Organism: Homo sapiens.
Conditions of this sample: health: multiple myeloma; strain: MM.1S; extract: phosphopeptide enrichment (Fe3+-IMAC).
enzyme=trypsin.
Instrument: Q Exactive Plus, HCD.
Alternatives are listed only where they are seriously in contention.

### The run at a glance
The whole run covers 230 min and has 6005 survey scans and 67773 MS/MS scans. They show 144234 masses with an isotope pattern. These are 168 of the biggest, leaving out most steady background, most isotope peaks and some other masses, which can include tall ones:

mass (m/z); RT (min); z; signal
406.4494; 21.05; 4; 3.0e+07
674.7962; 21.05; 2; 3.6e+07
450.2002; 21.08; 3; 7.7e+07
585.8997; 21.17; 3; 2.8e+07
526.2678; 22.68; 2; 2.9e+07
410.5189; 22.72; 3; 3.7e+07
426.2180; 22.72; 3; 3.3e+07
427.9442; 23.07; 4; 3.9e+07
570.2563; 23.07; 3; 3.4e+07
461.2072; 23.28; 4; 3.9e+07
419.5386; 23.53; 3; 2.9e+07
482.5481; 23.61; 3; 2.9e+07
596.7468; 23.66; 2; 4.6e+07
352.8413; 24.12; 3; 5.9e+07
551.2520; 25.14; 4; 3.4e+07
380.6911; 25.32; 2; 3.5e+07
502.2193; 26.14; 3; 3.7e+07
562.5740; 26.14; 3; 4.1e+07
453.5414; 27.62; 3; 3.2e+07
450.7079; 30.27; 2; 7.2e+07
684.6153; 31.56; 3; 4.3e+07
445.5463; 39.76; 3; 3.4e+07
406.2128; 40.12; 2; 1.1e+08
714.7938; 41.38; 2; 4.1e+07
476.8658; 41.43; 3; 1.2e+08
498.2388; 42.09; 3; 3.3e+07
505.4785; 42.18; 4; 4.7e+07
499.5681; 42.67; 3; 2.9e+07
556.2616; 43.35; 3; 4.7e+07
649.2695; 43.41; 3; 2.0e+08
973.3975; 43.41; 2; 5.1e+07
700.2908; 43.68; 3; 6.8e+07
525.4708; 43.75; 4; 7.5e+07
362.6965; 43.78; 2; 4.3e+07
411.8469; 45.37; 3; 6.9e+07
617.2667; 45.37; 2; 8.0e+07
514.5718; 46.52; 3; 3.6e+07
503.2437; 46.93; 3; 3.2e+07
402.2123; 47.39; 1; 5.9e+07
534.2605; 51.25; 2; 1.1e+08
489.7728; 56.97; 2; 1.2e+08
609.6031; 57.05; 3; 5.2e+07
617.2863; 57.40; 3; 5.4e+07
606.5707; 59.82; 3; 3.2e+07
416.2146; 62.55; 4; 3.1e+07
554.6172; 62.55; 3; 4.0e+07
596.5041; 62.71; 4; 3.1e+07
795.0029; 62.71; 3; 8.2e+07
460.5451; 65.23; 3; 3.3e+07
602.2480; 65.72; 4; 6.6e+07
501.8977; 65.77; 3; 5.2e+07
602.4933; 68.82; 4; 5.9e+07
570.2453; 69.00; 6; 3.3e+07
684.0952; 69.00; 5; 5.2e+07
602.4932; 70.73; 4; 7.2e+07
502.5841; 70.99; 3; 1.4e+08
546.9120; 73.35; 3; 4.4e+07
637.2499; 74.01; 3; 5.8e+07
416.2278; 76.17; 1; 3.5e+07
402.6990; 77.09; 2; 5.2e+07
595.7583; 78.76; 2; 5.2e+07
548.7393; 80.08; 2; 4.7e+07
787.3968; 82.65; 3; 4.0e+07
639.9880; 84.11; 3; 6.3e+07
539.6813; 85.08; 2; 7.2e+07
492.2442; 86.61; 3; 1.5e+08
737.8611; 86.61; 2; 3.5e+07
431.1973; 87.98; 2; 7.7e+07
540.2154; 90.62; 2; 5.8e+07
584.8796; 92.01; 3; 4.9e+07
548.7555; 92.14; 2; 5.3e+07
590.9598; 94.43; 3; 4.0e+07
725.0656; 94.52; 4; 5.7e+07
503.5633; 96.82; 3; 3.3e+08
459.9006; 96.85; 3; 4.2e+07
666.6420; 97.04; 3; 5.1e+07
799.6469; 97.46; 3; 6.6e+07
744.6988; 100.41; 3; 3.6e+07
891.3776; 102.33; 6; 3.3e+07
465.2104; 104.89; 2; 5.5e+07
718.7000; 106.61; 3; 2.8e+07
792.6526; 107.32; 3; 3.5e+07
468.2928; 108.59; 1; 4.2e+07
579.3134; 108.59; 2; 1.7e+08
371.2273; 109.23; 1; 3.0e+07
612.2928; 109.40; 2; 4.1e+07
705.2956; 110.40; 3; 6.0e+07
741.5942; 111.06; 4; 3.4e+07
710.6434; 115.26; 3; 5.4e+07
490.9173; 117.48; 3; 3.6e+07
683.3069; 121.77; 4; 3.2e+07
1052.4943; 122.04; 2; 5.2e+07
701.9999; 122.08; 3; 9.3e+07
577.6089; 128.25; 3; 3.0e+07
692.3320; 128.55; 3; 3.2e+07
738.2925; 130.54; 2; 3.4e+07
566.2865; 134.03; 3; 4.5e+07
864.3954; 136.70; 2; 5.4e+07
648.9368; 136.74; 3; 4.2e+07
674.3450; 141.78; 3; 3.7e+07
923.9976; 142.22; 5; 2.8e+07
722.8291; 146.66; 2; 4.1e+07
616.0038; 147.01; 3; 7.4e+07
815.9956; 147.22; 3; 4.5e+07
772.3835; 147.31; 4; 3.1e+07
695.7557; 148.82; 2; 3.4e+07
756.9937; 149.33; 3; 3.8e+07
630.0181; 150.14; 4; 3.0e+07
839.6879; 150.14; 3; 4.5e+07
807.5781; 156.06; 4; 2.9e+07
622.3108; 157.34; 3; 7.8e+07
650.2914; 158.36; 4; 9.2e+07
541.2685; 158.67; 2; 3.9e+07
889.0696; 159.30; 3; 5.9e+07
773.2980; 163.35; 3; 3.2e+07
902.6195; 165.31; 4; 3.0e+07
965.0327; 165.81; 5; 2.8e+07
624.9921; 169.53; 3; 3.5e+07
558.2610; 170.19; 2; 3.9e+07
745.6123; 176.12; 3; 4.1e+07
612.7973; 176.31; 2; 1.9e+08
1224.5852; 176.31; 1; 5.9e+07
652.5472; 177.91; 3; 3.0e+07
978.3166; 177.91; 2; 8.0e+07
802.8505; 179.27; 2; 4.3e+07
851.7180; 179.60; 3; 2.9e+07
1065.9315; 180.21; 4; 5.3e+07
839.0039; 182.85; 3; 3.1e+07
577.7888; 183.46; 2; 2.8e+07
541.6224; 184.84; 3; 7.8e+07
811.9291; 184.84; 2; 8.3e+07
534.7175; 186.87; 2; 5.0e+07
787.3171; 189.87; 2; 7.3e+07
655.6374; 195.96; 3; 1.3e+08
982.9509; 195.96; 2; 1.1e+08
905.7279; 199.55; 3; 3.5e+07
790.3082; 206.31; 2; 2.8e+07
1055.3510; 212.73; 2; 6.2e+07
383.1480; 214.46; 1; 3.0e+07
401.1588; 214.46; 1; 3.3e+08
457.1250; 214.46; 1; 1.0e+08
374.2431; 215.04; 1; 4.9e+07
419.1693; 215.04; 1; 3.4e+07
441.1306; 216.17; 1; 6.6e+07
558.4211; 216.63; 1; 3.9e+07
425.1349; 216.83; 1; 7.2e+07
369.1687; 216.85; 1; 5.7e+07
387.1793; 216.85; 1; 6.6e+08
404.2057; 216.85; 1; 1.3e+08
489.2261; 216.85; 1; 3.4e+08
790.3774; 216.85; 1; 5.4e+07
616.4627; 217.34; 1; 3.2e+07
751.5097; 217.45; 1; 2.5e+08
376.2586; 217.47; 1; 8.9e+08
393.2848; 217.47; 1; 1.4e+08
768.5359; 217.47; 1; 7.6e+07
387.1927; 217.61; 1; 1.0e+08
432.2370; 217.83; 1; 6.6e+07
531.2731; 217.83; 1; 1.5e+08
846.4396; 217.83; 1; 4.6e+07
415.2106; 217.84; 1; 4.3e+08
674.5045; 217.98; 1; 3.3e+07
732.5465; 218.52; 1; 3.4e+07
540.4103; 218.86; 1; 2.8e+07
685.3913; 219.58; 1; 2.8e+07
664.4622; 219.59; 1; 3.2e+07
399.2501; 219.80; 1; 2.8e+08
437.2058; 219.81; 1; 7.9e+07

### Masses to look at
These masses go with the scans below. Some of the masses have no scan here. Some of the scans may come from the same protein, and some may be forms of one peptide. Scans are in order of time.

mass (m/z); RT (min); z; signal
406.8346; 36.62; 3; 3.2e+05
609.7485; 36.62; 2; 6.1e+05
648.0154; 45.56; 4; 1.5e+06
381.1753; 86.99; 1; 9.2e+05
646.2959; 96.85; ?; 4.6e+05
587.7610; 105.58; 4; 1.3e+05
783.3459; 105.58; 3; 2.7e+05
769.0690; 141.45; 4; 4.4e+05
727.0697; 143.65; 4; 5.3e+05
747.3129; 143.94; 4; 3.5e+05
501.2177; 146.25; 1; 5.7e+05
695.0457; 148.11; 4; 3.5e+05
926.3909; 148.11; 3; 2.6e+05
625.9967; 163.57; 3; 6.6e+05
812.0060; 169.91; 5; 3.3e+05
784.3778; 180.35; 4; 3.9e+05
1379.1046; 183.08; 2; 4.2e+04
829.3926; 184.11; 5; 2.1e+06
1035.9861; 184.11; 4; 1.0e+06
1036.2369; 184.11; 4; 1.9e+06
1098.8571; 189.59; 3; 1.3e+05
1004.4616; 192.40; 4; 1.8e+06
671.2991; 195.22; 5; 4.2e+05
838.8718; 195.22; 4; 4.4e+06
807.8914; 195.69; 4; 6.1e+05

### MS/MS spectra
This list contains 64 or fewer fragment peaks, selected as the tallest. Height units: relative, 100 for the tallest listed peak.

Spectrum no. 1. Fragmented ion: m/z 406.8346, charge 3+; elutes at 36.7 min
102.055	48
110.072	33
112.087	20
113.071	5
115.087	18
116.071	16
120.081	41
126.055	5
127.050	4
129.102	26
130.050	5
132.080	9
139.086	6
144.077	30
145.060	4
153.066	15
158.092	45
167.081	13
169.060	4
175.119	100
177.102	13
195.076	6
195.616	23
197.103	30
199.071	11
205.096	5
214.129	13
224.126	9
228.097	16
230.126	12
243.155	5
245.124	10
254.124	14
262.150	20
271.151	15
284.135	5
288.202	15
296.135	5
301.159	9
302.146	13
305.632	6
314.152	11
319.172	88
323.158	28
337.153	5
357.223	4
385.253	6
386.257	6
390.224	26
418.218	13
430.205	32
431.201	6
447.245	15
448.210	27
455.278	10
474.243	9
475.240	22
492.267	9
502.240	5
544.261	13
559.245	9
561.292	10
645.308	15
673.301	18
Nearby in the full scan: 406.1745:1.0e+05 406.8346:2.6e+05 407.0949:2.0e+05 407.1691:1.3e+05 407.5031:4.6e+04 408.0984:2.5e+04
Proposed sequence: GRGFGS[Phospho]EEGSR (confidence 0.99)
Annotation:
- y1 +R, 175.119
- y2 +S, 262.150
- y3 +G, 319.172
- y4 +E, 448.210
- b2 +GR, 214.129
- b3 +G, 271.151
- b4 +F, 418.218
- b5 +G, 475.240
- y1-NH3, 158.092
- y2-NH3, 245.124
- y3-H2O, 301.159
- y3-NH3, 302.146
- y4-H2O, 430.205
- y5-H2O, 559.245
- b2-NH3, 197.103
- b3-NH3, 254.124
- b6-H3PO4, 544.261
- b7-H3PO4, 673.301
- b7-H3PO4 2+, 337.153
- a3, 243.155
- a4, 390.224
- a5, 447.245
- int GS-H2O, 127.050
- int GS, 145.060
- int GF-CO, 177.102
- int GF, 205.096
- immonium E, 102.055
- immonium R-NH3, 112.087
- immonium F, 120.081

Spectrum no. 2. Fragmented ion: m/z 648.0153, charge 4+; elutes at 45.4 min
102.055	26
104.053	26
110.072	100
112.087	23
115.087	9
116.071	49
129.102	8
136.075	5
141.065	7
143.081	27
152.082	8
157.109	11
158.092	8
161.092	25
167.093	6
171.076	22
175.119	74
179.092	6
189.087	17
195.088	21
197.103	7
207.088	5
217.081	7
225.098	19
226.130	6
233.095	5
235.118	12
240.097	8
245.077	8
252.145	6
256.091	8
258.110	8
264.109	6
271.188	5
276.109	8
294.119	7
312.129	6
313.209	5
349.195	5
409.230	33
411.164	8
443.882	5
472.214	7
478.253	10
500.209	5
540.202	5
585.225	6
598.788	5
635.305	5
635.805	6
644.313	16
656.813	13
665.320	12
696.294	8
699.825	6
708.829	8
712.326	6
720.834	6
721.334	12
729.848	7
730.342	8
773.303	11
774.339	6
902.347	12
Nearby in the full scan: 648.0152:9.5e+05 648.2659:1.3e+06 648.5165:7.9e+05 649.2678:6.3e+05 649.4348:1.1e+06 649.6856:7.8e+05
Proposed sequence: STSSHGTDEMESSSYRDRS[Phospho]PHR (confidence 0.60) / STSSHGTDEMES[Phospho]SSYRDRSPHR (confidence 0.10) / STSSHGTDEMESS[Phospho]SYRDRSPHR (confidence 0.10) / STSSHGTDEMESSS[Phospho]YRDRSPHR (confidence 0.05)
Annotation (top candidate):
- y1 +R, 175.119
- y3 +PH, 409.230
- b2 +ST, 189.087
- b5 +SSH, 500.209
- b8 +GTD, 773.303
- b9 +E, 902.347
- y1-H2O, 157.109
- y1-NH3, 158.092
- y4-H3PO4, 478.253
- y11-H3PO4 2+, 665.320
- y12-H3PO4 2+, 729.848
- b2-H2O, 171.076
- b3-H2O, 258.110
- a2, 161.092
- a5, 472.214
- int HG-CO, 167.093
- int HG, 195.088
- int SH-CO, 197.103
- int SH-H2O, 207.088
- int TD, 217.081
- int SH, 225.098
- int PH, 235.118
- int DE, 245.077
- int SSH-H2O, 294.119
- int SSH, 312.129
- int HGTD, 411.164
- immonium E, 102.055
- immonium M, 104.053
- immonium H, 110.072
- immonium R-NH3, 112.087
- immonium Y, 136.075

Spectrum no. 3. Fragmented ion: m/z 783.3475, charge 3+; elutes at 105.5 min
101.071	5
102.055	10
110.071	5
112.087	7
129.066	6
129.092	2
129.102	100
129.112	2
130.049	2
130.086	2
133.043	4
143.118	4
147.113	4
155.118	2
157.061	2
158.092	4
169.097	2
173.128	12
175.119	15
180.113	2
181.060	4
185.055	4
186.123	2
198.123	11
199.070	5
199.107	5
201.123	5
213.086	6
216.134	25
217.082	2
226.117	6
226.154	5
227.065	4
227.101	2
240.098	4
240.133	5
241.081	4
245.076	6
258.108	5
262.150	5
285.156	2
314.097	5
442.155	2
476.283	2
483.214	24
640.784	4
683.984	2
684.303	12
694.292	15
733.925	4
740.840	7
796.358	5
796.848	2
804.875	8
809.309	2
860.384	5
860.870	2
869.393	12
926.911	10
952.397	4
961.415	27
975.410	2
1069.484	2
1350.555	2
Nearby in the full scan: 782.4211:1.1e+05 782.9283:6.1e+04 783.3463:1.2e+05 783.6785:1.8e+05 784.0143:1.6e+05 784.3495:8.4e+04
Proposed sequence: LSKS[Phospho]DEQLSSLDRDSGQC[Carbamidomethyl]SR (confidence 0.98)
Annotation:
- y1 +R, 175.119
- y2 +S, 262.150
- y6, 694.292
- y7 +D, 809.309
- y8 2+ +R, 483.214
- y11 2+ +SLD, 640.784
- y12 2+ +S, 684.303
- y13 2+ +L, 740.840
- y14 2+ +Q, 804.875
- y15 2+ +E, 869.393
- y16 2+ +D, 926.911
- b2 +LS, 201.123
- y1-NH3, 158.092
- y12-NH3, 1350.555
- y14-NH3 2+, 796.358
- y15-H2O 2+, 860.384
- y15-NH3 2+, 860.870
- y17-H3PO4 2+, 961.415
- b4-NH3 2+, 240.098
- a2, 173.128
- immonium Q, 101.071
- immonium E, 102.055
- immonium R-NH3, 112.087
- immonium R, 129.112
- immonium C(cam), 133.043

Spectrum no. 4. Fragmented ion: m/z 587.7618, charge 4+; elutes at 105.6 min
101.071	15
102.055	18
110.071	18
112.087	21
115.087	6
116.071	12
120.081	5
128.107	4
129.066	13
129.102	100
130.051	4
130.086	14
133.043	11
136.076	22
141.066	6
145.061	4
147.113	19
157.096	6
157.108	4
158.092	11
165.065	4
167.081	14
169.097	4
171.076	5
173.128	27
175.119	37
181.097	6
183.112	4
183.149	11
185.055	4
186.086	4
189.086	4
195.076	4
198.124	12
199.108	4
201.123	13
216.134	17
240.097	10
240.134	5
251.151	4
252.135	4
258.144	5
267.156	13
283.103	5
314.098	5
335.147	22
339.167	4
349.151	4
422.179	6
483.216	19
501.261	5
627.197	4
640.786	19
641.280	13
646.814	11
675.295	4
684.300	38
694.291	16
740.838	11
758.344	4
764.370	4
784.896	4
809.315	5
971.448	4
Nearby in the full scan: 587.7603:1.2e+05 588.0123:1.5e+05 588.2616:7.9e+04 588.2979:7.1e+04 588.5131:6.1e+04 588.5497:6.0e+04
The same neutral mass as scan 3, in a different charge state and at about the same time. The peaks in common include scan 3's b2, y1, y6, y7, y8 2+, y11 2+, y12 2+ and y13 2+.
Proposed sequence: LSKS[Phospho]DEQLSSLDRDSGQC[Carbamidomethyl]SR (confidence 0.70) / LS[Phospho]KSDEQLSSLDRDSGQC[Carbamidomethyl]SR (confidence 0.15)
Annotation (top candidate):
- y1 +R, 175.119
- y3 +C[Carbamidomethyl]S, 422.179
- y6 +SGQ, 694.291
- y7 +D, 809.315
- y8 2+ +R, 483.216
- y11 2+ +SLD, 640.786
- y12 2+ +S, 684.300
- y13 2+ +L, 740.838
- b2 +LS, 201.123
- y1-H2O, 157.108
- y1-NH3, 158.092
- y12-H2O 2+, 675.295
- b2-H2O, 183.112
- b4-NH3 2+, 240.097
- a2, 173.128
- immonium Q, 101.071
- immonium E, 102.055
- immonium R-NH3, 112.087
- immonium C(cam), 133.043

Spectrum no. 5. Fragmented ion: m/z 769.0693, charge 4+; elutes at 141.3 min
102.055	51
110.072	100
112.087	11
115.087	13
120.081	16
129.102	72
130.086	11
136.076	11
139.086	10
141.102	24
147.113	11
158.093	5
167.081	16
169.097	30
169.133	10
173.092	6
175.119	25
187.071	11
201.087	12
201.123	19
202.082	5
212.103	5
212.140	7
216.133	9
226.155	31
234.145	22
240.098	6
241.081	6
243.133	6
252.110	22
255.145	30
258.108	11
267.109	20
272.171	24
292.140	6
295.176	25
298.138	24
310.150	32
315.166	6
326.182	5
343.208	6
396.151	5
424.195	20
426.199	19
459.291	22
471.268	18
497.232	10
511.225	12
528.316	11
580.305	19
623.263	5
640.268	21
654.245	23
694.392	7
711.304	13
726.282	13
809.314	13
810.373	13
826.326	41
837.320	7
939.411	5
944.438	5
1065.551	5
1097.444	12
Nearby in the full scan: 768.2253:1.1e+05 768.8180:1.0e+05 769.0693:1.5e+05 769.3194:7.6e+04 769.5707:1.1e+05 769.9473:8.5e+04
Proposed sequence: TAHNSEADLEES[Phospho]FNEHELEPSS[Phospho]PKSK as its M+1 isotope (confidence 0.85) / TAHNSEADLEESFNEHELEPS[Phospho]S[Phospho]PKSK as its M+1 isotope (confidence 0.05)
Annotation (top candidate):
- y1 +K, 147.113
- y2 +S, 234.145
- y4 +PK, 459.291
- y7 +PSS[Phospho], 810.373
- b2 +TA, 173.092
- b3 +H, 310.150
- b4 +N, 424.195
- b5 +S, 511.225
- b6 +E, 640.268
- b7 +A, 711.304
- b8 +D, 826.326
- b9 +L, 939.411
- y1-H2O, 129.102
- y1-NH3, 130.086
- y2-H2O, 216.133
- y5-H3PO4, 528.316
- b3-H2O, 292.140
- b8-NH3, 809.314
- int EHE, 396.151
- immonium E, 102.055
- immonium H, 110.072
- immonium F, 120.081

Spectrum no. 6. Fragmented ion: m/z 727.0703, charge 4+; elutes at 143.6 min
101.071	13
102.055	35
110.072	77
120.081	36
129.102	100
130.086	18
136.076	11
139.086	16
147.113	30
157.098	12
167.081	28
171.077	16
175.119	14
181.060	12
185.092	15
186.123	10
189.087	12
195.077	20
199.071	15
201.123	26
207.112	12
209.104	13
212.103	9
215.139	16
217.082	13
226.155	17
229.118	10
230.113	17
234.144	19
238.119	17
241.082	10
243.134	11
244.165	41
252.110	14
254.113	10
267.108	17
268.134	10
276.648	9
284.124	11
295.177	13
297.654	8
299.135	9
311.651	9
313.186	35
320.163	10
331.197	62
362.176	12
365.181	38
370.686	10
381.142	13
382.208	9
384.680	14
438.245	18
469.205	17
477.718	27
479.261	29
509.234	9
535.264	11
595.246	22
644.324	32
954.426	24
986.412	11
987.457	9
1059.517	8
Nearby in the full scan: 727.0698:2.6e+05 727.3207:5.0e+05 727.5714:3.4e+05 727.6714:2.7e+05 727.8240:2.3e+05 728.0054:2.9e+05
Proposed sequence: KTAHNSEADLEESFNEHELEPSS[Phospho]PK (confidence 0.40) / KTAHNSEADLEES[Phospho]FNEHELEPSSPK (confidence 0.40) / KTAHNSEADLEESFNEHELEPS[Phospho]SPK (confidence 0.10)
Annotation (top candidate):
- y1 +K, 147.113
- y2 +P, 244.165
- y5 +PSS[Phospho], 595.246
- b4, 438.245
- b5 2+ +N, 276.648
- b6 2+ +S, 320.163
- b9 +EAD, 954.426
- b9 2+, 477.718
- y1-H2O, 129.102
- y1-NH3, 130.086
- y2-H2O, 226.155
- y3-H3PO4, 313.186
- y3-H3PO4 2+, 157.098
- b5-NH3, 535.264
- b5-NH3 2+, 268.134
- b6-NH3 2+, 311.651
- b9-NH3 2+, 469.205
- int EHEL, 509.234
- immonium E, 102.055
- immonium H, 110.072
- immonium F, 120.081

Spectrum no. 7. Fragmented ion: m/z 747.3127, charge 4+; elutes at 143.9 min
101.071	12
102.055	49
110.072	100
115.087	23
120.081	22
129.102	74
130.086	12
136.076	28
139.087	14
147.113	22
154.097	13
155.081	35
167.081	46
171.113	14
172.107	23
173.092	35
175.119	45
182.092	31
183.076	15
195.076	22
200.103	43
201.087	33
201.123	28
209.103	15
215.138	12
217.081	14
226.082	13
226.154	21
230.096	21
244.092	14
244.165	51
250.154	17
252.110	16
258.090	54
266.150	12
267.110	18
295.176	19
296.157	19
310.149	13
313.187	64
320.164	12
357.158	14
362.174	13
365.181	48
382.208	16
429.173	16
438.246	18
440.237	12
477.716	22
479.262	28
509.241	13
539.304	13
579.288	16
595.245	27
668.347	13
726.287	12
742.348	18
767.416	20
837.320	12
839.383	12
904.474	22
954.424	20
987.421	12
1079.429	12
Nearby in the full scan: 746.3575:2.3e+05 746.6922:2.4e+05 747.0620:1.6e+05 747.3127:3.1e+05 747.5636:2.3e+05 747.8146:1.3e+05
Proposed sequence: KTAHNSEADLEES[Phospho]FNEHELEPSS[Phospho]PK as its M+1 isotope (confidence 0.65) / KTAHNSEADLEESFNEHELEPS[Phospho]S[Phospho]PK as its M+1 isotope (confidence 0.15) / another sequence or form (confidence 0.20)
Annotation (top candidate):
- y1 +K, 147.113
- y2 +P, 244.165
- y5 +PSS[Phospho], 595.245
- b4, 438.246
- b6 2+ +NS, 320.164
- b9 +EAD, 954.424
- b9 2+, 477.716
- y1-H2O, 129.102
- y1-NH3, 130.086
- y2-H2O, 226.154
- y3-H3PO4, 313.187
- int TAH, 310.149
- immonium E, 102.055
- immonium H, 110.072
- immonium F, 120.081

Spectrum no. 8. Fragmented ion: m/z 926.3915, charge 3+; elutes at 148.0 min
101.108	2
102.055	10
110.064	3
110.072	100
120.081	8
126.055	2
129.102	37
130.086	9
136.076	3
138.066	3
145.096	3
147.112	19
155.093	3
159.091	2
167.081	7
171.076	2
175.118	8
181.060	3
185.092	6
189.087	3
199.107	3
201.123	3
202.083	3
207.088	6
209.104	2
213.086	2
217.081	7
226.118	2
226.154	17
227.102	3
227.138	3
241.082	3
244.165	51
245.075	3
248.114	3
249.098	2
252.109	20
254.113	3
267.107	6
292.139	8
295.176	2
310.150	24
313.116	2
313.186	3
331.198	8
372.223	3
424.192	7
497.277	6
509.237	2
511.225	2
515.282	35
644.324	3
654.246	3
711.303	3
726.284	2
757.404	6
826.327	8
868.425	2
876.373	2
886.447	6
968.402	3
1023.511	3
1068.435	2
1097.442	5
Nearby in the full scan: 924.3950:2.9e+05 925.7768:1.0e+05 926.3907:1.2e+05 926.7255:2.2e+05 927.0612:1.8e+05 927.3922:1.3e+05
Proposed sequence: TAHNSEADLEES[Phospho]FNEHELEPSSPK (confidence 0.99)
Annotation:
- y1 +K, 147.112
- y2 +P, 244.165
- y3 +S, 331.198
- y5 +PS, 515.282
- y6 +E, 644.324
- y7 +L, 757.404
- y8 +E, 886.447
- y9 +H, 1023.511
- b3 +TAH, 310.150
- b4 +N, 424.192
- b5 +S, 511.225
- b7 +EA, 711.303
- b8 +D, 826.327
- y1-H2O, 129.102
- y1-NH3, 130.086
- y2-H2O, 226.154
- y2-NH3, 227.138
- y3-H2O, 313.186
- y5-H2O, 497.277
- b3-H2O, 292.139
- a2, 145.096
- int PS-H2O, 167.081
- int PS, 185.092
- int SE-CO, 189.087
- int EP-CO, 199.107
- int NS, 202.083
- int AH, 209.104
- int SE, 217.081
- int EP, 227.102
- int EH-H2O, 249.098
- int HN, 252.109
- int EH, 267.107
- int EHEL, 509.237
- immonium K, 101.108
- immonium E, 102.055
- immonium H, 110.072
- immonium F, 120.081

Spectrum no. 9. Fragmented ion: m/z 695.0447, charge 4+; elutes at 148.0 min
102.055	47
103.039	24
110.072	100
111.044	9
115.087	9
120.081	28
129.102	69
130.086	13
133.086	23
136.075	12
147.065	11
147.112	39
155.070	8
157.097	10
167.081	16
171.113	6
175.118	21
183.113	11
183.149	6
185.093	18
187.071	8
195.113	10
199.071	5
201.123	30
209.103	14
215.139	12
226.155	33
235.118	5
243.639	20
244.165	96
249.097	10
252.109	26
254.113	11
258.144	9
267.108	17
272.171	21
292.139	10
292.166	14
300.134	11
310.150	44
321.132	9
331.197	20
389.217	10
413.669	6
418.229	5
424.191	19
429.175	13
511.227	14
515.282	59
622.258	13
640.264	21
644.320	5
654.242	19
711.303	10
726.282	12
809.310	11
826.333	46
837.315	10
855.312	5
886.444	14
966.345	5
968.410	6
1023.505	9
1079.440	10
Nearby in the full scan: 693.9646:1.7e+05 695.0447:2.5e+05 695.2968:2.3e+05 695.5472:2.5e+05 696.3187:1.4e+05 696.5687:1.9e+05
The same neutral mass as scan 8, at another charge and at about the same time. The peaks in common include that scan's b8, y1, y2, y3, y5, y6, y8 and y9.
Proposed sequence: TAHNSEADLEES[Phospho]FNEHELEPSSPK (confidence 0.99)
Annotation:
- y1 +K, 147.112
- y2 +P, 244.165
- y3 +S, 331.197
- y4 +S, 418.229
- y5 +P, 515.282
- y5 2+, 258.144
- y6 +E, 644.320
- y8 +EL, 886.444
- y9 +H, 1023.505
- b3 +TAH, 310.150
- b4 +N, 424.191
- b5 +S, 511.227
- b6 +E, 640.264
- b7 +A, 711.303
- b8 +D, 826.333
- b8 2+, 413.669
- y1-H2O, 129.102
- y1-NH3, 130.086
- y2-H2O, 226.155
- y3-H2O 2+, 157.097
- b3-H2O, 292.139
- b6-H2O, 622.258
- b8-NH3, 809.310
- int PS-H2O, 167.081
- int PS, 185.093
- int AD, 187.071
- int AH, 209.103
- int EH-H2O, 249.097
- int HN, 252.109
- int EH, 267.108
- immonium E, 102.055
- immonium H, 110.072
- immonium F, 120.081

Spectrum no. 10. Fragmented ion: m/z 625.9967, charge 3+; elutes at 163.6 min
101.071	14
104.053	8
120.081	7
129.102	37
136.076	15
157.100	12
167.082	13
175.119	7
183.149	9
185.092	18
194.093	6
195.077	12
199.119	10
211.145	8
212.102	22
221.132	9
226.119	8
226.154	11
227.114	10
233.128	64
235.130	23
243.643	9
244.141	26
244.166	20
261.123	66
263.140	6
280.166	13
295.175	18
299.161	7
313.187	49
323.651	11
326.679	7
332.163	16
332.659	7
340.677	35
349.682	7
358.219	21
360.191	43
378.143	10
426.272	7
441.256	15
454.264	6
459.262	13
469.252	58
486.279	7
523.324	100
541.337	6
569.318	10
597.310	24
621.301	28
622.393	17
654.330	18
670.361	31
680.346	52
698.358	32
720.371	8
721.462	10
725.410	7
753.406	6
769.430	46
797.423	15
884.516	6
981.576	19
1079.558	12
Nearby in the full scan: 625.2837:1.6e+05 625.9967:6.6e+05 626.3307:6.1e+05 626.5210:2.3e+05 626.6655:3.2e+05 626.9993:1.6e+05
Proposed sequence: RSPQQTVPYVVPLS[Phospho]PK (confidence 0.99)
Annotation:
- y2 +PK, 244.166
- y5 +PLS[Phospho], 621.301
- y6 +V, 720.371
- y9 +PYV, 1079.558
- b2 +RS, 244.141
- b4 +PQ, 469.252
- b4 2+, 235.130
- b5 +Q, 597.310
- b5 2+, 299.161
- b6 +T, 698.358
- b6 2+, 349.682
- b7 +V, 797.423
- y1-H2O, 129.102
- y2-H2O, 226.154
- y3-H3PO4, 313.187
- y3-H3PO4 2+, 157.100
- y4-H3PO4, 426.272
- y5-H3PO4, 523.324
- y6-H3PO4, 622.393
- y7-H3PO4, 721.462
- y8-H3PO4, 884.516
- y9-H3PO4, 981.576
- b2-NH3, 227.114
- b6-H2O, 680.346
- b6-H2O 2+, 340.677
- a4, 441.256
- a5, 569.318
- a6, 670.361
- a7, 769.430
- int SP-H2O, 167.082
- int PL-CO, 183.149
- int SP, 185.092
- int PL, 211.145
- int PQ, 226.119
- int PY-CO, 233.128
- int PY, 261.123
- int YV, 263.140
- int VPY, 360.191
- int PLS[Phospho], 378.143
- int VPYV, 459.262
- immonium Q, 101.071
- immonium Y, 136.076

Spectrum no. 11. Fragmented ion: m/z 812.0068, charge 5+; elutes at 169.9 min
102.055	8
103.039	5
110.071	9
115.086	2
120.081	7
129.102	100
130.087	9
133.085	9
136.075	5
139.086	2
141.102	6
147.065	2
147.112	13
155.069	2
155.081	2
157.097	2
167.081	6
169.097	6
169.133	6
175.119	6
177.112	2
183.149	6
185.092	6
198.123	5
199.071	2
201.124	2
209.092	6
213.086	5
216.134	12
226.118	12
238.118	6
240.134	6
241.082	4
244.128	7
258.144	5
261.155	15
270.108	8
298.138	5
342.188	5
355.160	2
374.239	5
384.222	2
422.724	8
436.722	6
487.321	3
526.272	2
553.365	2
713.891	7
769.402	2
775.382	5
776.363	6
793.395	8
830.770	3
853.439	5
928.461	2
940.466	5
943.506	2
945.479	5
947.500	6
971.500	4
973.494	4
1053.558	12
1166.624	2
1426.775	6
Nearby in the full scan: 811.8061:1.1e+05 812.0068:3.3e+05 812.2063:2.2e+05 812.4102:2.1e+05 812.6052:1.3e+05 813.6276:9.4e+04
Proposed sequence: QGRPSPTS[Phospho]PVKPSS[Phospho]PASKPDGPAELPLTDREVEILNK as its M+1 isotope (confidence 0.40) / QGRPSPTS[Phospho]PVKPS[Phospho]SPASKPDGPAELPLTDREVEILNK as its M+1 isotope (confidence 0.10) / QGRPSPTS[Phospho]PVKPSSPAS[Phospho]KPDGPAELPLTDREVEILNK as its M+1 isotope (confidence 0.10) / QGRPSPT[Phospho]SPVKPSS[Phospho]PASKPDGPAELPLTDREVEILNK as its M+1 isotope (confidence 0.05) / another sequence or form (confidence 0.35)
Annotation (top candidate):
- y1 +K, 147.112
- y2 +N, 261.155
- y3 +L, 374.239
- y4 +I, 487.321
- y12, 1426.775
- y12 2+, 713.891
- y19 2+, 1053.558
- b3 +QGR, 342.188
- b5 +PS, 526.272
- y1-H2O, 129.102
- y1-NH3, 130.087
- y2-NH3, 244.128
- b8-H3PO4, 793.395
- int GPA, 226.118
- int PDG, 270.108
- int PAE, 298.138
- int GPAE, 355.160
- int PASK, 384.222
- immonium E, 102.055

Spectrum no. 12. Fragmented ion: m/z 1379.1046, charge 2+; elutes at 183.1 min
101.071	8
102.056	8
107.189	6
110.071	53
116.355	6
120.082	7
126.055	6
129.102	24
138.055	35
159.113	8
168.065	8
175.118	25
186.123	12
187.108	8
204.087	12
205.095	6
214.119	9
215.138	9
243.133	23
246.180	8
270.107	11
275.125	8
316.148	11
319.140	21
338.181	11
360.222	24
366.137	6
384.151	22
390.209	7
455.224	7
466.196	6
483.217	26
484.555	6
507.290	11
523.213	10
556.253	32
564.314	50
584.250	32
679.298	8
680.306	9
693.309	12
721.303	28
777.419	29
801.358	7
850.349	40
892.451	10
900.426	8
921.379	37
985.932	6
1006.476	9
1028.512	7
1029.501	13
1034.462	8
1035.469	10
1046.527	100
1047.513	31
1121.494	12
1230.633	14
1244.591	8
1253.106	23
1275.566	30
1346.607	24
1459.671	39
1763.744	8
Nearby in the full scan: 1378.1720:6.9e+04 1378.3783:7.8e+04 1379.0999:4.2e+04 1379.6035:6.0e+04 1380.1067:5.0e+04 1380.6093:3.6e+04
Proposed sequence: not identified

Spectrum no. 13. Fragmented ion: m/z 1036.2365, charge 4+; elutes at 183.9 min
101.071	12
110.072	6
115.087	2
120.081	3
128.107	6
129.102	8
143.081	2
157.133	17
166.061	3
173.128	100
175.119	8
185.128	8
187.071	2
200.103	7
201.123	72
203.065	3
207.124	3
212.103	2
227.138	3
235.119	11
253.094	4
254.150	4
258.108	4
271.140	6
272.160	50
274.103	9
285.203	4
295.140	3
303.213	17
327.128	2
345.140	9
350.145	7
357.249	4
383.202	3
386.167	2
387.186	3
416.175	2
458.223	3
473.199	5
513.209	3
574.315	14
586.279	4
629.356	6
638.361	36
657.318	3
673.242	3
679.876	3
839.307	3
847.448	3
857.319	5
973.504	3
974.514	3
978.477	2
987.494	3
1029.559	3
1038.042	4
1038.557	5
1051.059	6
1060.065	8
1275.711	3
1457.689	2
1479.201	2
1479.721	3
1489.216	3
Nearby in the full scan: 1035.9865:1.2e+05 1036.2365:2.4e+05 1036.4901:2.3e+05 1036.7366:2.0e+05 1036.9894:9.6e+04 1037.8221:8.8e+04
Proposed sequence: TVAIS[Phospho]DAAQLPHDYC[Carbamidomethyl]TTPGGTLFSTT[Phospho]PGGTRIIYDRK as its M+1 isotope (confidence 0.20) / TVAISDAAQLPHDYC[Carbamidomethyl]TT[Phospho]PGGTLFSTT[Phospho]PGGTRIIYDRK as its M+1 isotope (confidence 0.20) / another sequence or form (confidence 0.60)
Annotation (top candidate):
- y2 +RK, 303.213
- y11, 1275.711
- y11 2+, 638.361
- b2 +TV, 201.123
- b3 +A, 272.160
- y1-H2O, 129.102
- y2-H2O, 285.203
- y11-H2O 2+, 629.356
- y12-H3PO4 2+, 679.876
- y15-H3PO4 2+, 847.448
- y20-H3PO4 2+, 1060.065
- b3-H2O, 254.150
- a2, 173.128
- int AA-CO, 115.087
- int AA, 143.081
- int AI-CO, 157.133
- int AI, 185.128
- int DA, 187.071
- int AQ, 200.103
- int PH-CO, 207.124
- int PGG, 212.103
- int PH, 235.119
- int HD, 253.094
- int DAA, 258.108
- int AAQ, 271.140
- int PHD, 350.145
- int DAAQ, 386.167
- int PHDY, 513.209
- int PHDYC[Carbamidomethyl], 673.242
- immonium Q, 101.071
- immonium H, 110.072
- immonium F, 120.081

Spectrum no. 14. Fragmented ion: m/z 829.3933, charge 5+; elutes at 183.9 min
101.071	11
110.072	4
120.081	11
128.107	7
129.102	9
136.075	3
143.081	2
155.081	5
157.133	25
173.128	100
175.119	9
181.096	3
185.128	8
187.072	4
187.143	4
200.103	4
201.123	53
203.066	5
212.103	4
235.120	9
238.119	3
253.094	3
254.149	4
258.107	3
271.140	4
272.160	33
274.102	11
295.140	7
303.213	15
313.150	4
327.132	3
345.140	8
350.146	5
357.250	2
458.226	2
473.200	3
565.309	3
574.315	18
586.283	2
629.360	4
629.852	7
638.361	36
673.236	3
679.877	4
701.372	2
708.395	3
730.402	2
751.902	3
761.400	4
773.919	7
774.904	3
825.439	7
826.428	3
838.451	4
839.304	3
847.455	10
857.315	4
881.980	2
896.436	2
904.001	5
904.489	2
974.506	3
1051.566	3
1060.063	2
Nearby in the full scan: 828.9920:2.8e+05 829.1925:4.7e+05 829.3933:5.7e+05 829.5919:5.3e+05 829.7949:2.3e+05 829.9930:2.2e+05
Proposed sequence: TVAISDAAQLPHDYC[Carbamidomethyl]TT[Phospho]PGGTLFSTT[Phospho]PGGTRIIYDRK as its M+2 isotope (confidence 0.30) / TVAIS[Phospho]DAAQLPHDYC[Carbamidomethyl]TTPGGTLFSTT[Phospho]PGGTRIIYDRK as its M+2 isotope (confidence 0.30) / TVAISDAAQLPHDY[Phospho]C[Carbamidomethyl]TTPGGTLFSTT[Phospho]PGGTRIIYDRK as its M+2 isotope (confidence 0.10) / TVAISDAAQLPHDYC[Carbamidomethyl]T[Phospho]TPGGTLFSTT[Phospho]PGGTRIIYDRK as its M+2 isotope (confidence 0.05) / another sequence or form (confidence 0.25)
Annotation (top candidate):
- y2 +RK, 303.213
- y11 2+, 638.361
- y15 2+, 896.436
- b2 +TV, 201.123
- b3 +A, 272.160
- y1-H2O, 129.102
- y11-H2O 2+, 629.360
- y11-NH3 2+, 629.852
- y12-H3PO4 2+, 679.877
- y13-H3PO4 2+, 730.402
- y14-H3PO4 2+, 773.919
- y15-H3PO4 2+, 847.455
- y16-H3PO4 2+, 904.001
- y20-H3PO4 2+, 1060.063
- b3-H2O, 254.149
- a2, 173.128
- int AA, 143.081
- int PG, 155.081
- int AI-CO, 157.133
- int AI, 185.128
- int DA, 187.072
- int AQ, 200.103
- int SD, 203.066
- int PGG, 212.103
- int PH, 235.120
- int HD, 253.094
- int DAA, 258.107
- int AAQ, 271.140
- int SDA, 274.102
- int PGGT, 313.150
- int SDAA, 345.140
- int PHD, 350.146
- int PHDYC[Carbamidomethyl], 673.236
- immonium Q, 101.071
- immonium H, 110.072
- immonium F, 120.081
- immonium Y, 136.075

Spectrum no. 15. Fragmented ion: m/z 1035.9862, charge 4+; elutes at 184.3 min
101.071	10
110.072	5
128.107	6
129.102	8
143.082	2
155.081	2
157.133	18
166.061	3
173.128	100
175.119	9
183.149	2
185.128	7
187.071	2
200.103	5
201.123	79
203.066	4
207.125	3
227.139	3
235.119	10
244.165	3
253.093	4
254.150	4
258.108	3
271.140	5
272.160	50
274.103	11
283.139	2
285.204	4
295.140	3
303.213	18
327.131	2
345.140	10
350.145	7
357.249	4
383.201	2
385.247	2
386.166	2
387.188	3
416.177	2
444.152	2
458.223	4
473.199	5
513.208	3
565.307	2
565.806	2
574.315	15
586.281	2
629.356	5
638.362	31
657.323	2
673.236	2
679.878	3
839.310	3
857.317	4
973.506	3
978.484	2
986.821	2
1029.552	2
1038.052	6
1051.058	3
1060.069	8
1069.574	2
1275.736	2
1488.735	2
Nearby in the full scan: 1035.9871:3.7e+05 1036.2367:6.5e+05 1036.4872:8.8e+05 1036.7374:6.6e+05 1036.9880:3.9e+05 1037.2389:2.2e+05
Proposed sequence: TVAISDAAQLPHDYC[Carbamidomethyl]TT[Phospho]PGGTLFSTT[Phospho]PGGTRIIYDRK (confidence 0.20) / TVAIS[Phospho]DAAQLPHDYC[Carbamidomethyl]TTPGGTLFSTT[Phospho]PGGTRIIYDRK (confidence 0.15) / TVAISDAAQLPHDYC[Carbamidomethyl]T[Phospho]TPGGTLFSTT[Phospho]PGGTRIIYDRK (confidence 0.05) / another sequence or form (confidence 0.60)
Annotation (top candidate):
- y2 +RK, 303.213
- y11 2+, 638.362
- b2 +TV, 201.123
- b3 +A, 272.160
- b4 +I, 385.247
- y1-H2O, 129.102
- y2-H2O, 285.204
- y11-H2O 2+, 629.356
- y12-H3PO4 2+, 679.878
- y20-H3PO4 2+, 1060.069
- b3-H2O, 254.150
- a2, 173.128
- a3, 244.165
- a4, 357.249
- int AA, 143.082
- int PG, 155.081
- int AI-CO, 157.133
- int AI, 185.128
- int DA, 187.071
- int AQ, 200.103
- int SD, 203.066
- int PH-CO, 207.125
- int PH, 235.119
- int HD, 253.093
- int DAA, 258.108
- int AAQ, 271.140
- int SDA, 274.103
- int SDAA, 345.140
- int PHD, 350.145
- int DAAQ, 386.166
- int AISD, 387.188
- int PHDY, 513.208
- int PHDYC[Carbamidomethyl], 673.236
- immonium Q, 101.071
- immonium H, 110.072

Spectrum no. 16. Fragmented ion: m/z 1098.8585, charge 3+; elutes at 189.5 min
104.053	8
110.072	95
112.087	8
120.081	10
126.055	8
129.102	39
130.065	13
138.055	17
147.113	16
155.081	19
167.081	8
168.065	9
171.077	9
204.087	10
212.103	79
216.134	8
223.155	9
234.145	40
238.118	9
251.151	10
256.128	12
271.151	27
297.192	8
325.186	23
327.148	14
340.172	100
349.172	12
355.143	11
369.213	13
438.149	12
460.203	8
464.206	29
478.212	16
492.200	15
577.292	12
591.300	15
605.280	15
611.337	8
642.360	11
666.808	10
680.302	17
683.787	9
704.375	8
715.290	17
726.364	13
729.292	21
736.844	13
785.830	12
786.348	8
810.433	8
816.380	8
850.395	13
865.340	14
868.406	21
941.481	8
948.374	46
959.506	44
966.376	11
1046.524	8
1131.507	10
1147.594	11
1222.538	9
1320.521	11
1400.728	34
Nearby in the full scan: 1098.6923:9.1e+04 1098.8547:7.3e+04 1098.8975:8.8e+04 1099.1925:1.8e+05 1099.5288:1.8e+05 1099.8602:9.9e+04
Proposed sequence: RNS[Phospho]PMAQTPPC[Carbamidomethyl]HLPNIPGVTSPGTLIEDSK (confidence 0.99)
Annotation:
- y1 +K, 147.113
- y2 +S, 234.145
- y3 +D, 349.172
- y4 +E, 478.212
- y5 +I, 591.300
- y6 +L, 704.375
- y9 +PGT, 959.506
- y10 +S, 1046.524
- y11 +T, 1147.594
- y14 +PGV, 1400.728
- b2 +RN, 271.151
- b3 +S[Phospho], 438.149
- b7, 865.340
- b8 +T, 966.376
- b11 +PPC[Carbamidomethyl], 1320.521
- b12 2+ +H, 729.292
- b13 2+ +L, 785.830
- y1-H2O, 129.102
- y2-H2O, 216.134
- y4-H2O, 460.203
- y9-H2O, 941.481
- b3-H3PO4, 340.172
- b8-H3PO4, 868.406
- b8-H2O, 948.374
- b11-H3PO4, 1222.538
- b12-H3PO4 2+, 680.302
- b13-H3PO4 2+, 736.844
- int PG, 155.081
- int PN, 212.103
- int HL-CO, 223.155
- int PGT-H2O, 238.118
- int HL, 251.151
- int PGT, 256.128
- int LPN, 325.186
- int PPC[Carbamidomethyl], 355.143
- int PGTL, 369.213
- int PPC[Carbamidomethyl]H, 492.200
- int PGTLIE, 611.337
- immonium M, 104.053
- immonium H, 110.072
- immonium R-NH3, 112.087

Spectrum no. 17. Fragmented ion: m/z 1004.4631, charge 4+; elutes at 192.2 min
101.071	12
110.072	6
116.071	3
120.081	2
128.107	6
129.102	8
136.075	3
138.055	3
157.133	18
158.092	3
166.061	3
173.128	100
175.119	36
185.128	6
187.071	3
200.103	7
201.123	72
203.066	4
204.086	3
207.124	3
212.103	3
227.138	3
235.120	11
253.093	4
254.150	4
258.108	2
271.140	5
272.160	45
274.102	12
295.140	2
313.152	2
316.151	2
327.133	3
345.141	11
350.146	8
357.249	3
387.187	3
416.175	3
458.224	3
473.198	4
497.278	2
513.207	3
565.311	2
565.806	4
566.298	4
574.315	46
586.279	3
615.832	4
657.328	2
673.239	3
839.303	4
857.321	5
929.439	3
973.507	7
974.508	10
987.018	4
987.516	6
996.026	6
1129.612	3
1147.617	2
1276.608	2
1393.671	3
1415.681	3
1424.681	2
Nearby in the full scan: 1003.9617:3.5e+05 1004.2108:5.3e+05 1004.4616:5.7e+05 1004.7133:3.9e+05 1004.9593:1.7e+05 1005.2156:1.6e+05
Proposed sequence: TVAIS[Phospho]DAAQLPHDYC[Carbamidomethyl]TTPGGTLFSTT[Phospho]PGGTRIIYDR as its M+2 isotope (confidence 0.30) / TVAISDAAQLPHDYC[Carbamidomethyl]TT[Phospho]PGGTLFSTT[Phospho]PGGTRIIYDR as its M+2 isotope (confidence 0.15) / another sequence or form (confidence 0.55)
Annotation (top candidate):
- y1 +R, 175.119
- y4 +IYD, 566.298
- y8 2+, 497.278
- y10 +PG, 1147.617
- y10 2+, 574.315
- b2 +TV, 201.123
- b3 +A, 272.160
- y1-NH3, 158.092
- y10-H2O, 1129.612
- y10-H2O 2+, 565.311
- y10-NH3 2+, 565.806
- y11-H3PO4 2+, 615.832
- y19-H3PO4 2+, 996.026
- b3-H2O, 254.150
- a2, 173.128
- int AI-CO, 157.133
- int AI, 185.128
- int DA, 187.071
- int AQ, 200.103
- int PH-CO, 207.124
- int PGG, 212.103
- int PH, 235.120
- int HD, 253.093
- int DAA, 258.108
- int AAQ, 271.140
- int TPGG, 313.152
- int PHD, 350.146
- int PHDY, 513.207
- int PHDYC[Carbamidomethyl], 673.239
- immonium Q, 101.071
- immonium H, 110.072
- immonium F, 120.081
- immonium Y, 136.075

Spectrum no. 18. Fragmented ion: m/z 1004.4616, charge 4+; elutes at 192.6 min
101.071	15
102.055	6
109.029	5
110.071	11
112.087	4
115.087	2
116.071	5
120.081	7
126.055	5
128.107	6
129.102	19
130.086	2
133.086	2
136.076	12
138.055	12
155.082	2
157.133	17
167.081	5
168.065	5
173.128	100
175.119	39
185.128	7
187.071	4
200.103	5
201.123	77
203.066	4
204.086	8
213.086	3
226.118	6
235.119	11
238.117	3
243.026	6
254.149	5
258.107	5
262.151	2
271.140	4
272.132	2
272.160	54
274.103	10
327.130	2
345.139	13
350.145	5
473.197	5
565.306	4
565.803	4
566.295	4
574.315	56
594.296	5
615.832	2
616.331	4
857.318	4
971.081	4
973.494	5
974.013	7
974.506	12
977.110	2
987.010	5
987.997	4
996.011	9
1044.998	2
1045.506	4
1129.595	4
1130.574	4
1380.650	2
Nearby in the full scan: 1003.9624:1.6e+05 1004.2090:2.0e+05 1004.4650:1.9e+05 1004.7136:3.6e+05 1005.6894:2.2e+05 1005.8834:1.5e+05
Proposed sequence: TVAIS[Phospho]DAAQLPHDYC[Carbamidomethyl]TTPGGTLFSTT[Phospho]PGGTRIIYDR as its M+2 isotope (confidence 0.25) / TVAISDAAQLPHDYC[Carbamidomethyl]TT[Phospho]PGGTLFSTT[Phospho]PGGTRIIYDR as its M+2 isotope (confidence 0.20) / TVAISDAAQLPHDYC[Carbamidomethyl]T[Phospho]TPGGTLFSTT[Phospho]PGGTRIIYDR as its M+2 isotope (confidence 0.05) / another sequence or form (confidence 0.50)
Annotation (top candidate):
- y1 +R, 175.119
- y4 +IYD, 566.295
- y10 2+, 574.315
- b2 +TV, 201.123
- b3 +A, 272.160
- y2-H2O, 272.132
- y10-H2O 2+, 565.306
- y10-NH3 2+, 565.803
- y11-H3PO4 2+, 615.832
- y19-H3PO4 2+, 996.011
- b3-H2O, 254.149
- a2, 173.128
- int PG, 155.082
- int AI-CO, 157.133
- int AI, 185.128
- int DA, 187.071
- int AQ, 200.103
- int PH, 235.119
- int DAA, 258.107
- int AAQ, 271.140
- int PHD, 350.145
- immonium Q, 101.071
- immonium H, 110.071
- immonium R-NH3, 112.087
- immonium F, 120.081
- immonium Y, 136.076
- y11-H3PO4 2+ M+1, 616.331

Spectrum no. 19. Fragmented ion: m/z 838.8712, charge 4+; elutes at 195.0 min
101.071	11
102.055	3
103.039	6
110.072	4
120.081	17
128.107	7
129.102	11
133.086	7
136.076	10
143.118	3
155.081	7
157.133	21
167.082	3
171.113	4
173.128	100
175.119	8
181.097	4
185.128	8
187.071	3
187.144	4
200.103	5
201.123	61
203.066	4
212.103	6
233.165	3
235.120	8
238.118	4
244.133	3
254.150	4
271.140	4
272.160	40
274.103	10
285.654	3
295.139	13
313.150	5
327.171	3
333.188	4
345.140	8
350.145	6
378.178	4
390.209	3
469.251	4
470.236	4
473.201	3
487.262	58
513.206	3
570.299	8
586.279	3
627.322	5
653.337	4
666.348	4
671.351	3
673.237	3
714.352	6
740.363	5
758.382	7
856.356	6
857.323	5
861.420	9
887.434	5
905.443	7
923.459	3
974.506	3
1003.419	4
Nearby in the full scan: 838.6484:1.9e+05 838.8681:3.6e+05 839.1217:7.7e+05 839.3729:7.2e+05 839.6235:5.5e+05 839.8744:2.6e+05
Proposed sequence: TVAISDAAQLPHDYC[Carbamidomethyl]TT[Phospho]PGGTLFSTT[Phospho]PGGTR (confidence 0.40) / TVAIS[Phospho]DAAQLPHDYC[Carbamidomethyl]TTPGGTLFSTT[Phospho]PGGTR (confidence 0.25) / TVAISDAAQLPHDYC[Carbamidomethyl]T[Phospho]TPGGTLFSTT[Phospho]PGGTR (confidence 0.10) / another sequence or form (confidence 0.25)
Annotation (top candidate):
- y1 +R, 175.119
- y3 +GT, 333.188
- y4 +G, 390.209
- y5 +P, 487.262
- y5 2+, 244.133
- y8 +STT[Phospho], 856.356
- y9 +F, 1003.419
- b2 +TV, 201.123
- b3 +A, 272.160
- y5-H2O, 469.251
- y5-NH3, 470.236
- y6-H3PO4, 570.299
- y6-H3PO4 2+, 285.654
- y7-H3PO4, 671.351
- y8-H3PO4, 758.382
- y9-H3PO4, 905.443
- b3-H2O, 254.150
- a2, 173.128
- int VA-CO, 143.118
- int PG, 155.081
- int AI-CO, 157.133
- int VA, 171.113
- int AI, 185.128
- int DA, 187.071
- int AQ, 200.103
- int SD, 203.066
- int PGG, 212.103
- int PH, 235.120
- int AAQ, 271.140
- int SDA, 274.103
- int PGGT, 313.150
- int SDAA, 345.140
- int PHD, 350.145
- int PHDY, 513.206
- int PHDYC[Carbamidomethyl], 673.237
- immonium Q, 101.071
- immonium H, 110.072
- immonium F, 120.081
- immonium Y, 136.076

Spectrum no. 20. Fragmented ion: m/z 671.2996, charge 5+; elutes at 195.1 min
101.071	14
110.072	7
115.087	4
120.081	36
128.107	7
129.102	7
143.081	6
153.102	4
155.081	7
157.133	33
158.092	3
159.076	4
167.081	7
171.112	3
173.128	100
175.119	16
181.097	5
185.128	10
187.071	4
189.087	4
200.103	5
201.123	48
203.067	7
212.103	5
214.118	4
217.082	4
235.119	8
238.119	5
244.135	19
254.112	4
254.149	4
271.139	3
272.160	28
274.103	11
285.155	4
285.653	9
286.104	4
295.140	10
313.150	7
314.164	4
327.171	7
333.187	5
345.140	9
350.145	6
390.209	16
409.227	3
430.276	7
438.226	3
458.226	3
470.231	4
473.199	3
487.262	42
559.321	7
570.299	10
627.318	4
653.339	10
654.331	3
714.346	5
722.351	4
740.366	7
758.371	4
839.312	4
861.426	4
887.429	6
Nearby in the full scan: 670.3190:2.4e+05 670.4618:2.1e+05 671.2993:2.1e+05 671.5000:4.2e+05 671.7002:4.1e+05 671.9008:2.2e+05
Proposed sequence: TVAISDAAQLPHDYC[Carbamidomethyl]TT[Phospho]PGGTLFSTT[Phospho]PGGTR (confidence 0.30) / TVAIS[Phospho]DAAQLPHDYC[Carbamidomethyl]TTPGGTLFSTT[Phospho]PGGTR (confidence 0.20) / TVAISDAAQLPHDYC[Carbamidomethyl]T[Phospho]TPGGTLFSTT[Phospho]PGGTR (confidence 0.10) / TVAISDAAQLPHDYC[Carbamidomethyl]TTPGGT[Phospho]LFSTT[Phospho]PGGTR (confidence 0.05) / another sequence or form (confidence 0.35)
Annotation (top candidate):
- y1 +R, 175.119
- y3 +GT, 333.187
- y4 +G, 390.209
- y5 +P, 487.262
- y5 2+, 244.135
- b2 +TV, 201.123
- b3 +A, 272.160
- y1-NH3, 158.092
- y5-NH3, 470.231
- y6-H3PO4, 570.299
- y6-H3PO4 2+, 285.653
- y8-H3PO4, 758.371
- b3-H2O, 254.149
- a2, 173.128
- int AA-CO, 115.087
- int AA, 143.081
- int PG, 155.081
- int AI-CO, 157.133
- int GT, 159.076
- int VA, 171.112
- int AI, 185.128
- int DA, 187.071
- int ST, 189.087
- int AQ, 200.103
- int SD, 203.067
- int PGG, 212.103
- int PH, 235.119
- int AAQ, 271.139
- int SDA, 274.103
- int PGGT, 313.150
- int SDAA, 345.140
- int PHD, 350.145
- immonium Q, 101.071
- immonium H, 110.072
- immonium F, 120.081

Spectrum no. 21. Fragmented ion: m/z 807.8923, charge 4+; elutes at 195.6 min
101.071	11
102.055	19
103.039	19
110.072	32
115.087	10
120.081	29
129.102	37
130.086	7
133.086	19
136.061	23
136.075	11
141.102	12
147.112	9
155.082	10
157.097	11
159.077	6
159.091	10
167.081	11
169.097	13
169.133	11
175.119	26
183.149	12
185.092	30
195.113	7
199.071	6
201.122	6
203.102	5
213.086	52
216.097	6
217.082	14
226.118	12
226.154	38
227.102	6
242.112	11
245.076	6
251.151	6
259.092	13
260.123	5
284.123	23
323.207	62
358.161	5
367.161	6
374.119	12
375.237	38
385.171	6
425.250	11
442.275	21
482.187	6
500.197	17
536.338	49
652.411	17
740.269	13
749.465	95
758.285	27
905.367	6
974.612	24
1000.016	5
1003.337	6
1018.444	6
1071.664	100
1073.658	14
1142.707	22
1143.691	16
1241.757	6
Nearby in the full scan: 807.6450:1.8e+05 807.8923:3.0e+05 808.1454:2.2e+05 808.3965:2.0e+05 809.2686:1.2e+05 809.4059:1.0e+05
Proposed sequence: TTGMS[Phospho]QSTELLPDATDEEVAPPKPPLPGIR as its M+1 isotope (confidence 0.40) / TTGMSQS[Phospho]TELLPDATDEEVAPPKPPLPGIR as its M+1 isotope (confidence 0.35) / TTGMSQST[Phospho]ELLPDATDEEVAPPKPPLPGIR as its M+1 isotope (confidence 0.10)
Annotation (top candidate):
- y1 +R, 175.119
- y4 +PGI, 442.275
- y6 +PL, 652.411
- y7 +P, 749.465
- y7 2+, 375.237
- y9 +PK, 974.612
- y10 +P, 1071.664
- y10 2+, 536.338
- y11 +A, 1142.707
- y12 +V, 1241.757
- y19 2+, 1000.016
- b2 +TT, 203.102
- b3 +G, 260.123
- b9, 1003.337
- y4-NH3, 425.250
- b2-H2O, 185.092
- b3-H2O, 242.112
- b9-H3PO4, 905.367
- b10-H3PO4, 1018.444
- int AP-CO, 141.102
- int PG, 155.082
- int TG, 159.077
- int AP, 169.097
- int PP, 195.113
- int TD-H2O, 199.071
- int PD, 213.086
- int QS, 216.097
- int TD, 217.082
- int PK, 226.154
- int DE, 245.076
- int EE, 259.092
- int PDA, 284.123
- int PPK, 323.207
- int EEV, 358.161
- int DEE, 374.119
- int PDAT, 385.171
- int PDATD, 500.197
- immonium Q, 101.071
- immonium E, 102.055

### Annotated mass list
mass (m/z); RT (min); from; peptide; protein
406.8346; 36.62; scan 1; GRGFGS[Phospho]EEGSR; RBM8A
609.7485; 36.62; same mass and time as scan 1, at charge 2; GRGFGS[Phospho]EEGSR; RBM8A
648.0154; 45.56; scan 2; STSSHGTDEMESSSYRDRS[Phospho]PHR (site uncertain); PHF6
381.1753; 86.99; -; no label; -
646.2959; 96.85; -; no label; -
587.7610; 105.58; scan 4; LSKS[Phospho]DEQLSSLDRDSGQC[Carbamidomethyl]SR (site uncertain); RAPGEF1
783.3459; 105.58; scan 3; LSKS[Phospho]DEQLSSLDRDSGQC[Carbamidomethyl]SR; RAPGEF1
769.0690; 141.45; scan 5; TAHNSEADLEES[Phospho]FNEHELEPSS[Phospho]PKSK as its M+1 isotope (site uncertain); PHF6
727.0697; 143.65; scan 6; KTAHNSEADLEESFNEHELEPSS[Phospho]PK (site uncertain); PHF6
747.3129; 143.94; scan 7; KTAHNSEADLEES[Phospho]FNEHELEPSS[Phospho]PK as its M+1 isotope (site uncertain); PHF6
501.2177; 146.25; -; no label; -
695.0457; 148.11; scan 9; TAHNSEADLEES[Phospho]FNEHELEPSSPK; PHF6
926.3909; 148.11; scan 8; TAHNSEADLEES[Phospho]FNEHELEPSSPK; PHF6
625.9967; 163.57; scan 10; RSPQQTVPYVVPLS[Phospho]PK; SCML2
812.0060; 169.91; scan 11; QGRPSPTS[Phospho]PVKPSS[Phospho]PASKPDGPAELPLTDREVEILNK as its M+1 isotope (only a guess); RAPGEF1, if the peptide is right
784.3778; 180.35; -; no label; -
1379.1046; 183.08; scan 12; no label; -
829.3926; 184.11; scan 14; TVAISDAAQLPHDYC[Carbamidomethyl]TT[Phospho]PGGTLFSTT[Phospho]PGGTRIIYDRK as its M+2 isotope (only a guess); EIF4EBP2, if the peptide is right
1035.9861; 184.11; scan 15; TVAISDAAQLPHDYC[Carbamidomethyl]TT[Phospho]PGGTLFSTT[Phospho]PGGTRIIYDRK (only a guess); EIF4EBP2, if the peptide is right
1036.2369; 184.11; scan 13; TVAIS[Phospho]DAAQLPHDYC[Carbamidomethyl]TTPGGTLFSTT[Phospho]PGGTRIIYDRK as its M+1 isotope (only a guess); EIF4EBP2, if the peptide is right
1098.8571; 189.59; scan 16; RNS[Phospho]PMAQTPPC[Carbamidomethyl]HLPNIPGVTSPGTLIEDSK; EIF4EBP2
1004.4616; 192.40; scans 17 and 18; TVAIS[Phospho]DAAQLPHDYC[Carbamidomethyl]TTPGGTLFSTT[Phospho]PGGTRIIYDR as its M+2 isotope (only a guess); EIF4EBP2, if the peptide is right
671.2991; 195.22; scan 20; TVAISDAAQLPHDYC[Carbamidomethyl]TT[Phospho]PGGTLFSTT[Phospho]PGGTR (only a guess); EIF4EBP2, if the peptide is right
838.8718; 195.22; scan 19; TVAISDAAQLPHDYC[Carbamidomethyl]TT[Phospho]PGGTLFSTT[Phospho]PGGTR (only a guess); EIF4EBP2, if the peptide is right
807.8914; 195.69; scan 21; TTGMS[Phospho]QSTELLPDATDEEVAPPKPPLPGIR as its M+1 isotope (site uncertain); RAPGEF1

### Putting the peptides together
- Scans 2, 5, 6, 7, 8 and 9: 4 peptides of PHD finger protein 6 (PHF6, Q8IWS0). These scans cover residues 133-159 and 181-202 of its 365 residues.
- Scans 3, 4 and 21: 2 peptides of Rap guanine nucleotide exchange factor 1 (RAPGEF1, Q13905). These scans cover residues 247-276 and 357-376 of its 1077 residues. Scan 11 may belong here too.